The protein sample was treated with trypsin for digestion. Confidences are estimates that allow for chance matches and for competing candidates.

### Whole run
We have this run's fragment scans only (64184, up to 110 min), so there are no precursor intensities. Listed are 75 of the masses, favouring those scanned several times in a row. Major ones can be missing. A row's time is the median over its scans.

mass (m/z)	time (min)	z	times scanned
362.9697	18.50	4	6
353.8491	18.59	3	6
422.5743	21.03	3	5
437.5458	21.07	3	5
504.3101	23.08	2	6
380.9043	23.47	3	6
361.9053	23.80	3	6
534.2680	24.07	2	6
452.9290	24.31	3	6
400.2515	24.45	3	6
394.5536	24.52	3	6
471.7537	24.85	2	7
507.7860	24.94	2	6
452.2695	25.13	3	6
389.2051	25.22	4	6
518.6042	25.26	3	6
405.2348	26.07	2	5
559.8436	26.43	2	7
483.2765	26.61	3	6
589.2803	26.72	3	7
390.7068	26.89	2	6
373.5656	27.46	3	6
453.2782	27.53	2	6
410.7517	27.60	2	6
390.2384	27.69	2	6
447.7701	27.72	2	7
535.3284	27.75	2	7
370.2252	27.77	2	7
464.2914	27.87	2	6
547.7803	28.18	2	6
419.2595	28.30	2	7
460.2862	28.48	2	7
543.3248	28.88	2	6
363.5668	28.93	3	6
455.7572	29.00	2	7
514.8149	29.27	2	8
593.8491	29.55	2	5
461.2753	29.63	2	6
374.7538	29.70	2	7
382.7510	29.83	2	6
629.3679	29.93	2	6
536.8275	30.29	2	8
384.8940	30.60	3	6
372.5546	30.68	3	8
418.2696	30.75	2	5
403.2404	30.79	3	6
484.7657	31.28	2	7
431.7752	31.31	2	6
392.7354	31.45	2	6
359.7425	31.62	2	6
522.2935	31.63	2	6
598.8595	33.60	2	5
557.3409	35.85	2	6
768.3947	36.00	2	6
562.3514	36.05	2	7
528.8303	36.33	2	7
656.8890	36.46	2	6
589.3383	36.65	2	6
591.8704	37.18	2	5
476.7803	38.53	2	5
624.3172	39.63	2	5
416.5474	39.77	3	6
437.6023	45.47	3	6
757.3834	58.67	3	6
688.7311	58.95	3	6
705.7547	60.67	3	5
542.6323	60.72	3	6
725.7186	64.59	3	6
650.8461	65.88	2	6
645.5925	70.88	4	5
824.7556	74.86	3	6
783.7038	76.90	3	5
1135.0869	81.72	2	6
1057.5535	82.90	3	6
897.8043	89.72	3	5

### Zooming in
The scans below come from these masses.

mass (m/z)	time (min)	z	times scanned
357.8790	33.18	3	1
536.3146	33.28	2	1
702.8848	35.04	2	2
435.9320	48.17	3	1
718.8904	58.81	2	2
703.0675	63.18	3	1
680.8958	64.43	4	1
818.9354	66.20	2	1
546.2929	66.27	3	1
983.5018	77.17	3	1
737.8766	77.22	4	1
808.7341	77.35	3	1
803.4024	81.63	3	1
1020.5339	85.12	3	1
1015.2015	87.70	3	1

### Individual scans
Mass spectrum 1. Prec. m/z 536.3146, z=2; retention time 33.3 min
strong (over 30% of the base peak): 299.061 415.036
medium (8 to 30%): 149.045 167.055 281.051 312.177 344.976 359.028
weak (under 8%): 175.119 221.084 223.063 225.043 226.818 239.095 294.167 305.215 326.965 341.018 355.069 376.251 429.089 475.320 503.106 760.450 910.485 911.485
Peptide: (+304.21)-AVGLDHR
Estimated confidence: 90%
Ions assigned: 312.177 (y2), 760.450 (b5), 175.119 (y1), 376.251 (b1), 294.167 (y2-18), 305.215 (intact tag), 475.320 (b2)

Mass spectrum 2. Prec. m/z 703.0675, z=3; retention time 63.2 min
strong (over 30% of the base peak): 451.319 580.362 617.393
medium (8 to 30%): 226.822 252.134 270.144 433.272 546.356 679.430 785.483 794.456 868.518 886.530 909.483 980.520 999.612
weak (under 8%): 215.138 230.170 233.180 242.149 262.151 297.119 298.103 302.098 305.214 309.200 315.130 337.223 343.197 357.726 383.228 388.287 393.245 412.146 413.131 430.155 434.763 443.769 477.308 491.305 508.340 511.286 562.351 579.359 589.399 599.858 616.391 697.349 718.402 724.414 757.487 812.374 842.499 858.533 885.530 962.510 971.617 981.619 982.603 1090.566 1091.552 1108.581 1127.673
Peptide: (+304.21)-QLAPATLQADDVEK(+304.21)
Estimated confidence: 99%
Ions assigned: 617.393 (b3), 580.362 (y2), 451.319 (y1), 546.356 (b2), 886.530 (b6), 868.518 (b6-18), 785.483 (b5), 252.134 (PAT-18 internal), 679.430 (y3), 909.483 (y5), 433.272 (b1), 980.520 (y6), 999.612 (b7), 794.456 (y4), 270.144 (PAT internal), 242.149 (LQ internal), 511.286 (PATLQ internal), 562.351 (y2-18), 589.399 (a3), 305.214 (intact tag), 430.155 (QADD internal), 302.098 (ADD internal), 343.197 (TLQ internal), 757.487 (a5), 1108.581 (y7), 1091.552 (y7-17), 215.138 (TL internal), 383.228 (PATL internal), 962.510 (y6-18), 315.130 (QAD internal), 1090.566 (y7-18), 858.533 (a6), 1127.673 (b8), 971.617 (a7)

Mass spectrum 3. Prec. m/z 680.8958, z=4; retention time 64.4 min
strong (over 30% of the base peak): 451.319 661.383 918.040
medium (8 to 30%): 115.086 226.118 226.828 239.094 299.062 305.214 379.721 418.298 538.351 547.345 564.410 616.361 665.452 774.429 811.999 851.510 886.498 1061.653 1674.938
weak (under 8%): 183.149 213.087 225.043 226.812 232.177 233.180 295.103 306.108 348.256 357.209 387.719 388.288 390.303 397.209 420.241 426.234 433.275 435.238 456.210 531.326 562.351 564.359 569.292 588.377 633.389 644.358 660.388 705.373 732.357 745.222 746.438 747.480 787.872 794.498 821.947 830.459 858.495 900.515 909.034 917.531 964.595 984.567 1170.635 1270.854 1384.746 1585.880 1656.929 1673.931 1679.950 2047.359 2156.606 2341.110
Peptide: (+304.21)-IENPQPDEK(+304.21)PLGETLK(+304.21)
Estimated confidence: 99%
Ions assigned: 661.383 (b3), 918.040 (y11^2), 451.319 (y1), 226.118 (PQ internal), 547.345 (b2), 418.298 (b1), 774.429 (PDEK(+304.21) internal), 1061.653 (y7), 305.214 (intact tag), 851.510 (y5), 665.452 (y3), 564.410 (y2), 811.999 (y9^2), 886.498 (b5), 531.326 (y7^2), 390.303 (a1), 644.358 (b3-17), 633.389 (a3), 747.480 (y8^2), 562.351 (EK(+304.21) internal), 830.459 (b9^2), 213.087 (PD internal), 794.498 (y4), 858.495 (a5), 964.595 (y6), 984.567 (PDEK(+304.21)PL internal), 821.947 (b9-17^2), 397.209 (PLGE internal), 909.034 (y11-18^2)

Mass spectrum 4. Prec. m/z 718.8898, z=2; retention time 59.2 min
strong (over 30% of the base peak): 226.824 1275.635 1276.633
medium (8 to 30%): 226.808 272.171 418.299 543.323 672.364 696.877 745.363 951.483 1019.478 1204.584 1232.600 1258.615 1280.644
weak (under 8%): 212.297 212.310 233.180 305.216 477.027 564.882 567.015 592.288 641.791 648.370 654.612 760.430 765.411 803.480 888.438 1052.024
Peptide: (+304.21)-IMSEEGLTPR
Estimated confidence: 99%
Ions assigned: 1019.478 (y9), 543.323 (y5), 418.299 (b1), 951.483 (b6), 672.364 (y6), 272.171 (y2), 888.438 (y8), 305.216 (intact tag), 765.411 (b4)

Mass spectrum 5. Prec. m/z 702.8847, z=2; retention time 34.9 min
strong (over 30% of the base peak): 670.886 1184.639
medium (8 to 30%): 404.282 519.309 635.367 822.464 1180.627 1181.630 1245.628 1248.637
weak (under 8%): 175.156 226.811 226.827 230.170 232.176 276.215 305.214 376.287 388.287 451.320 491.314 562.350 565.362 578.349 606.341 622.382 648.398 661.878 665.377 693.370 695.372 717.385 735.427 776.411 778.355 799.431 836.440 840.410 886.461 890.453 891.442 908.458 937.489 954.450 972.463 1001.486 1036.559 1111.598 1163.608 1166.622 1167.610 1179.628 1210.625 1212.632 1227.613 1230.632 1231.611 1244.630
Peptide: (+304.21)-VDSSM(+15.99)NK(+304.21)
Estimated confidence: 99%
Ions assigned: 670.886 (precursor-64^2), 519.309 (b2), 404.282 (b1), 822.464 (y5-64), 937.489 (y6-64), 376.287 (a1), 305.214 (intact tag), 451.320 (y1), 565.362 (y2), 665.377 (a4), 886.461 (y5), 648.398 (y3-64), 735.427 (y4-64), 693.370 (b4), 1001.486 (y6), 890.453 (b6-64), 695.372 (y3-17), 606.341 (b3), 776.411 (b5-64), 954.450 (b6), 491.314 (a2), 799.431 (y4), 840.410 (b5), 578.349 (a3)

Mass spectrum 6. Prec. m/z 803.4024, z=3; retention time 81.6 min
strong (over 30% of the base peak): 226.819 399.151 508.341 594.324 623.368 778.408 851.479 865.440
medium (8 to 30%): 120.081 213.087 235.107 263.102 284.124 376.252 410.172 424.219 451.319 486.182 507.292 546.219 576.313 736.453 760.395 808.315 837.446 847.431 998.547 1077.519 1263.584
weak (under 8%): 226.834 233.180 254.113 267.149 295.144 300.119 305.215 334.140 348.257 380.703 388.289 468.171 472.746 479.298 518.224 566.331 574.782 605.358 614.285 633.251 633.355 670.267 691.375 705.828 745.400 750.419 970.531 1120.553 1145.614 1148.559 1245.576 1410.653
Peptide: (+304.21)-AMSPSSPDADFFDIDGK(+304.21)
Estimated confidence: 99%
Ions assigned: 623.368 (y3), 865.440 (b6), 399.151 (PDAD internal), 508.341 (y2), 594.324 (b3), 851.479 (y5), 778.408 (b5), 847.431 (b6-18), 736.453 (y4), 507.292 (b2), 120.081 (immonium F), 1263.584 (b10), 376.252 (b1), 213.087 (PD internal), 998.547 (y6), 451.319 (y1), 284.124 (PDA internal), 837.446 (a6), 1077.519 (b8), 410.172 (DFF internal), 576.313 (b3-18), 235.107 (DF-28 internal), 760.395 (b5-18), 263.102 (DF internal), 546.219 (PDADF internal), 267.149 (FF-28 internal), 1148.559 (b9), 305.215 (intact tag), 566.331 (a3), 750.419 (a5), 300.119 (SPD internal), 1145.614 (y7), 605.358 (y3-18), 295.144 (FF internal), 479.298 (a2), 348.257 (a1), 334.140 (ADF internal), 1410.653 (b11), 1245.576 (b10-18), 691.375 (b4)

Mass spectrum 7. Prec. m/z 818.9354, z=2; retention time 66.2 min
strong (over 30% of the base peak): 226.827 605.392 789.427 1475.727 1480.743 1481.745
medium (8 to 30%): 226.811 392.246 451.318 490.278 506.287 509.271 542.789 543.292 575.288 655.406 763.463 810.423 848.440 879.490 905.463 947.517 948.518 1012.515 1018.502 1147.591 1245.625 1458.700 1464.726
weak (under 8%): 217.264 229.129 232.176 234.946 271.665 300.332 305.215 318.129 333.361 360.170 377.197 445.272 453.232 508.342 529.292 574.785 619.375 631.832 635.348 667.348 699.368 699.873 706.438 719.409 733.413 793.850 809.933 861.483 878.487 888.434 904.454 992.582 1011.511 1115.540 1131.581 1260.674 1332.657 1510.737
Peptide: (+304.21)-SNLNDGIELMAR
Estimated confidence: 99%
Ions assigned: 789.427 (y7), 848.440 (b5), 905.463 (b6), 490.278 (y4), 810.423 (precursor-17^2), 392.246 (b1), 1147.591 (b8), 506.287 (b2), 1018.502 (y9), 1245.625 (y11), 305.215 (intact tag), 809.933 (precursor-18^2), 619.375 (b3), 229.129 (y2-17), 1260.674 (b9), 733.413 (b4), 1131.581 (y10), 904.454 (y8), 360.170 (y3-17), 377.197 (y3), 888.434 (b6-17)

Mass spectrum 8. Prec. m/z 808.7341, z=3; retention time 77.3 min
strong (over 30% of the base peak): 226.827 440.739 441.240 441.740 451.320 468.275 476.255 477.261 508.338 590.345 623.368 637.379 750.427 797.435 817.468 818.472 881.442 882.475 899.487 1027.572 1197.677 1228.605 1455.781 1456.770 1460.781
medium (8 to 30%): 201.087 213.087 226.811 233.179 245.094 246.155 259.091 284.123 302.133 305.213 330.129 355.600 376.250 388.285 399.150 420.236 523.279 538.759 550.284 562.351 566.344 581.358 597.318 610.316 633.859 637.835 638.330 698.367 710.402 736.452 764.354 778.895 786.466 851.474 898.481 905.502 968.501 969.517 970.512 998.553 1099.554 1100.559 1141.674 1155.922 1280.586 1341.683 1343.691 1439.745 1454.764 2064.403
Compared with scan 6, the neutral mass is about 16.00 Da heavier. Shared peaks include that scan's b1, y1, y2, y3, y4, y5 and y6. Moved by the same mass: that scan's b2 to 523.279, b3 to 610.316, b6 to 881.442.
Peptide: (+304.21)-AM(+15.99)SPSSPDADFFDIDGK(+304.21)
Estimated confidence: 90%
Ions assigned: 451.320 (y1), 623.368 (y3), 881.442 (b6), 508.338 (y2), 851.474 (y5), 610.316 (b3), 1100.559 (b9-64), 998.553 (y6), 305.213 (intact tag), 736.452 (y4), 523.279 (b2), 376.250 (b1)
Further peaks fit a co-eluting peptide: (+304.21)-YETVTAEELLSPM(+15.99)ADK(+304.21)/3 at m/z 807.76, with 566.344 (y2), 597.318 (b2), 637.379 (y3), 698.367 (b3), 797.435 (b4), 898.481 (b5), 968.501 (y6), 969.517 (b6)

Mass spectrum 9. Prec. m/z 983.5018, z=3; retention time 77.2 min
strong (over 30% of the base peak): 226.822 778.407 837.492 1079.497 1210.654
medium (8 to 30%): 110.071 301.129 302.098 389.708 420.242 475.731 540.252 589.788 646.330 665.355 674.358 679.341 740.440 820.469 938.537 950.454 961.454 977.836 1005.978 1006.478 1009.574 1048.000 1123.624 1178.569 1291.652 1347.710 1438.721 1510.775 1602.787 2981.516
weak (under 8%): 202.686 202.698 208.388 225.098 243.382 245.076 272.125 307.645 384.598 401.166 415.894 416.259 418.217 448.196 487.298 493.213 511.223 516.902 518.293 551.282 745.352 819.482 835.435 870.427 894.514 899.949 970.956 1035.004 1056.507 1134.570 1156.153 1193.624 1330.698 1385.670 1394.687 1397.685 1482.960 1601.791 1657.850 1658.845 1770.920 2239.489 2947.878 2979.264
Peptide: (+304.21)-DMQVGDEVLFYHSNATPPGVAGIAR
Estimated confidence: 99%
Ions assigned: 837.492 (y9), 1210.654 (y13), 1079.497 (b7), 778.407 (b4), 679.341 (b3), 1347.710 (y14), 1178.569 (b8), 938.537 (y10), 1291.652 (b9), 1123.624 (y12), 950.454 (b6), 110.071 (immonium H), 1009.574 (y11), 1006.478 (b15^2 isotope), 1438.721 (b10), 1510.775 (y15), 977.836 (precursor-17^3), 1048.000 (b16-17^2), 740.440 (y8), 820.469 (y9-17), 420.242 (b1), 674.358 (y14^2), 301.129 (YH internal), 665.355 (y14-18^2), 1602.787 (b11 isotope), 302.098 (GDE internal), 1005.978 (b15^2), 961.454 (b14-18^2), 1056.507 (b16^2), 1658.845 (y16 isotope), 835.435 (b5), 551.282 (b2), 487.298 (y5), 401.166 (VGDE internal), 1657.850 (y16), 1601.791 (b11), 272.125 (VGD internal), 1770.920 (y17), 416.259 (y4), 225.098 (HS internal), 1330.698 (y14-17), 1193.624 (y13-17), 448.196 (FYH internal), 245.076 (DE internal)

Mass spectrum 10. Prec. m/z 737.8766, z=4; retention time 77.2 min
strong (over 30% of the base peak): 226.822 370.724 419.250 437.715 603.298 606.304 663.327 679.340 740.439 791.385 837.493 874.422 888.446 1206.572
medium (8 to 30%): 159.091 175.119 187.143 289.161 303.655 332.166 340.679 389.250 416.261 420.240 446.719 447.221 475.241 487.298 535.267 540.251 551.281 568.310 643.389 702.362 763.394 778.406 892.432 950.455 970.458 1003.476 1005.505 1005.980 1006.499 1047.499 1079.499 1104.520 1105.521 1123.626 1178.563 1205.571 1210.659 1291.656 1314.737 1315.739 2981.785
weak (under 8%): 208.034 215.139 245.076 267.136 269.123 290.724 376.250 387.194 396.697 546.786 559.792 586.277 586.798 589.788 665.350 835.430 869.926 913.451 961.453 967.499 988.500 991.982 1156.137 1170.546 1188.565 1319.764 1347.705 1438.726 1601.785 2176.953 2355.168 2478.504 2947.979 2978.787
Same neutral mass as scan 9, at another charge and at about the same time. The peaks in common include that scan's b15^2, y4, y5, y8, y9, y12, y13 and y14.
Peptide: (+304.21)-DMQVGDEVLFYHSNATPPGVAGIAR
Estimated confidence: 99%
Ions assigned: 419.250 (y9^2), 740.439 (y8), 679.340 (b3), 837.493 (y9), 370.724 (y8^2), 420.240 (b1), 1079.499 (b7), 643.389 (y7), 551.281 (b2), 778.406 (b4), 487.298 (y5), 1005.980 (b15^2), 1210.659 (y13), 416.261 (y4), 1047.499 (b16-18^2), 950.455 (b6), 175.119 (y1), 1178.563 (b8), 970.458 (b14^2), 1123.626 (y12), 1291.656 (b9), 835.430 (b5), 245.076 (DE internal), 961.453 (b14-18^2), 1438.726 (b10), 869.926 (b12^2), 665.350 (y14-18^2), 1347.705 (y14), 1601.785 (b11)
Further peaks fit a co-eluting peptide: (+304.21)-DDAGQTLTTDWVQWNR/3 at m/z 737.36, with 289.161 (y2), 475.241 (y3), 535.267 (b2), 603.298 (y4), 606.304 (b3), 663.327 (b4), 702.362 (y5), 791.385 (b5), 888.446 (y6), 892.432 (b6), 1003.476 (y7), 1104.520 (y8), 1205.571 (y9)

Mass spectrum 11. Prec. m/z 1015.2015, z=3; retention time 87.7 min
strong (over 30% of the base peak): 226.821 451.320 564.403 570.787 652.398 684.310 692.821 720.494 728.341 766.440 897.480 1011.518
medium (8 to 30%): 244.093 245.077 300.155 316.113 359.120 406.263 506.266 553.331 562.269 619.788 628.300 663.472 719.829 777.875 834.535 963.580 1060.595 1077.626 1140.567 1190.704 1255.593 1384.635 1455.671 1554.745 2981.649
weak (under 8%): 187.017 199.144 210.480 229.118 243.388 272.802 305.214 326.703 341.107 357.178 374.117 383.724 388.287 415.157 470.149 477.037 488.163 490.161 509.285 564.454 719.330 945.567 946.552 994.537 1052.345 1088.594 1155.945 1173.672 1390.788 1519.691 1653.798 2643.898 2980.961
Peptide: (+304.21)-TFVNMNEDEAVVEALNENGVLK(+304.21)
Estimated confidence: 99%
Ions assigned: 564.403 (y2), 451.320 (y1), 652.398 (b3), 897.480 (b5), 766.440 (b4), 1011.518 (b6), 720.494 (y4), 1140.567 (b7), 834.535 (y5), 1077.626 (y7), 553.331 (b2), 1455.671 (b10), 1554.745 (b11), 1255.593 (b8), 963.580 (y6), 1190.704 (y8), 1384.635 (b9), 406.263 (b1), 244.093 (NE internal), 316.113 (DEA internal), 245.077 (ED internal), 1060.595 (y7-17), 663.472 (y3), 300.155 (EAV internal), 359.120 (NED internal), 374.117 (EDE internal), 415.157 (NENG internal), 1390.788 (y10), 946.552 (y6-17), 945.567 (y6-18), 229.118 (VE internal), 1653.798 (b12), 305.214 (intact tag), 488.163 (NEDE internal), 490.161 (MNED internal), 1173.672 (y8-17), 341.107 (NED-18 internal), 357.178 (LNE internal), 199.144 (VV internal)

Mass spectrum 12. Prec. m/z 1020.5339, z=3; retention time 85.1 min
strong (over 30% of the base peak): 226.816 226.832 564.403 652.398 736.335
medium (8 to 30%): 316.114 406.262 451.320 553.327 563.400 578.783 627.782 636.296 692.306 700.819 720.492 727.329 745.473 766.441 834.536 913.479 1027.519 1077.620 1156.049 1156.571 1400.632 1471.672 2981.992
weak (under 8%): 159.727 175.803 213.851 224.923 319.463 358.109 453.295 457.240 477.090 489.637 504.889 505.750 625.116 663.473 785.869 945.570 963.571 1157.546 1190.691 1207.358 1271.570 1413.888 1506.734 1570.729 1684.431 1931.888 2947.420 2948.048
Relative to scan 11, this peptide measures about 16.00 Da heavier. Recurring here: scan 11's b4, y1, y2, y3, y4, y5, y6 and y7. Shifted by that mass: that scan's b5 to 913.479, b6 to 1027.519, b7 to 1156.571, b9 to 1400.632, b10 to 1471.672.
Peptide: (+304.21)-TFVNM(+15.99)NEDEAVVEALNENGVLK(+304.21)
Estimated confidence: 99%
Ions assigned: 564.403 (y2), 652.398 (b3), 451.320 (y1), 720.492 (y4), 766.441 (b4), 1077.620 (y7), 913.479 (b5), 1156.571 (b7), 834.536 (y5), 1471.672 (b10), 1400.632 (b9), 316.114 (DEA internal), 553.327 (b2), 1027.519 (b6), 406.262 (b1), 1506.734 (b11-64), 1570.729 (b11), 945.570 (y6-18), 963.571 (y6), 663.473 (y3)

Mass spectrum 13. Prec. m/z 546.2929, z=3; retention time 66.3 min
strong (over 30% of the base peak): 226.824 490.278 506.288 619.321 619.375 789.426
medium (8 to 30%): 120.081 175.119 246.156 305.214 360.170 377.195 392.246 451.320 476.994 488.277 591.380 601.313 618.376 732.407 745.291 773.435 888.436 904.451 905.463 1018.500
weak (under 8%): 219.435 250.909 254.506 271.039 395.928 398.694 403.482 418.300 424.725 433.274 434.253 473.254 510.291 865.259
The same neutral mass as scan 7, in a different charge state and at about the same time. Recurring here: that scan's b2, b3, b6, y3, y4, y7, y8 and y9.
Peptide: (+304.21)-SNLNDGIELMAR
Estimated confidence: 99%
Ions assigned: 506.288 (b2), 619.321 (y5), 490.278 (y4), 789.426 (y7), 619.375 (b3), 905.463 (b6), 377.195 (y3), 904.451 (y8), 175.119 (y1), 392.246 (b1), 888.436 (b6-17), 732.407 (y6), 591.380 (a3), 246.156 (y2), 488.277 (b2-18), 360.170 (y3-17), 601.313 (y5-18), 305.214 (intact tag), 1018.500 (y9), 473.254 (y4-17)

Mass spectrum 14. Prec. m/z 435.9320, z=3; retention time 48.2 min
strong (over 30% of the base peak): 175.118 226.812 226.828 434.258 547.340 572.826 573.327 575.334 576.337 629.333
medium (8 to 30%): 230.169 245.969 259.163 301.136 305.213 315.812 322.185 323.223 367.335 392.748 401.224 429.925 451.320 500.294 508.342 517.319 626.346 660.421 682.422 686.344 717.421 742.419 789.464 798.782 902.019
Peptide: (+304.21)-EILEVSRR
Estimated confidence: 85%
Alternatives: none of these (confidence 15%)
Ions assigned: 434.258 (b1), 175.118 (y1), 547.340 (b2), 629.333 (y5-17), 259.163 (y4^2), 660.421 (b3), 789.464 (b4), 742.419 (y6-17), 517.319 (y4), 500.294 (y4-17), 429.925 (precursor-18^3), 305.213 (intact tag), 401.224 (y3-17)

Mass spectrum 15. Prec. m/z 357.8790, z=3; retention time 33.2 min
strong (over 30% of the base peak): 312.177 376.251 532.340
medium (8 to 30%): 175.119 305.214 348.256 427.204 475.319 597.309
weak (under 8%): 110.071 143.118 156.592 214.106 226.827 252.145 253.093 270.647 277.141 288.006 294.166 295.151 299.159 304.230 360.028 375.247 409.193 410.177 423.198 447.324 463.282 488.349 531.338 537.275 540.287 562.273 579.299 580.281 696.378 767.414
Same neutral mass as scan 1, at another charge and at about the same time. Shared peaks include that scan's b1, b2, y1 and y2.
Peptide: (+304.21)-AVGLDHR
Estimated confidence: 99%
Ions assigned: 376.251 (b1), 312.177 (y2), 532.340 (b3), 597.309 (y5), 348.256 (a1), 427.204 (y3), 175.119 (y1), 475.319 (b2), 305.214 (intact tag), 110.071 (immonium H), 294.166 (y2-18), 299.159 (y5^2), 156.592 (y2^2), 295.151 (y2-17), 540.287 (y4), 253.093 (DH internal), 270.647 (y4^2), 696.378 (y6), 447.324 (a2), 214.106 (y3^2), 579.299 (y5-18), 409.193 (y3-18), 410.177 (y3-17), 580.281 (y5-17), 423.198 (GLDH internal)

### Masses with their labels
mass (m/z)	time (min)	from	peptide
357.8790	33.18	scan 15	(+304.21)-AVGLDHR
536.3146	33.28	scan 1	(+304.21)-AVGLDHR
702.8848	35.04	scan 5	(+304.21)-VDSSM(+15.99)NK(+304.21)
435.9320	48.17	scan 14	(+304.21)-EILEVSRR
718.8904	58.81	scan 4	(+304.21)-IMSEEGLTPR
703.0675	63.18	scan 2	(+304.21)-QLAPATLQADDVEK(+304.21)
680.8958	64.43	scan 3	(+304.21)-IENPQPDEK(+304.21)PLGETLK(+304.21)
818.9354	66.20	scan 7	(+304.21)-SNLNDGIELMAR
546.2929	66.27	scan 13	(+304.21)-SNLNDGIELMAR
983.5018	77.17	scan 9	(+304.21)-DMQVGDEVLFYHSNATPPGVAGIAR
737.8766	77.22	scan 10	(+304.21)-DMQVGDEVLFYHSNATPPGVAGIAR
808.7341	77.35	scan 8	(+304.21)-AM(+15.99)SPSSPDADFFDIDGK(+304.21)
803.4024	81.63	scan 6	(+304.21)-AMSPSSPDADFFDIDGK(+304.21)
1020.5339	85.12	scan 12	(+304.21)-TFVNM(+15.99)NEDEAVVEALNENGVLK(+304.21)
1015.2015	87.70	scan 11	(+304.21)-TFVNMNEDEAVVEALNENGVLK(+304.21)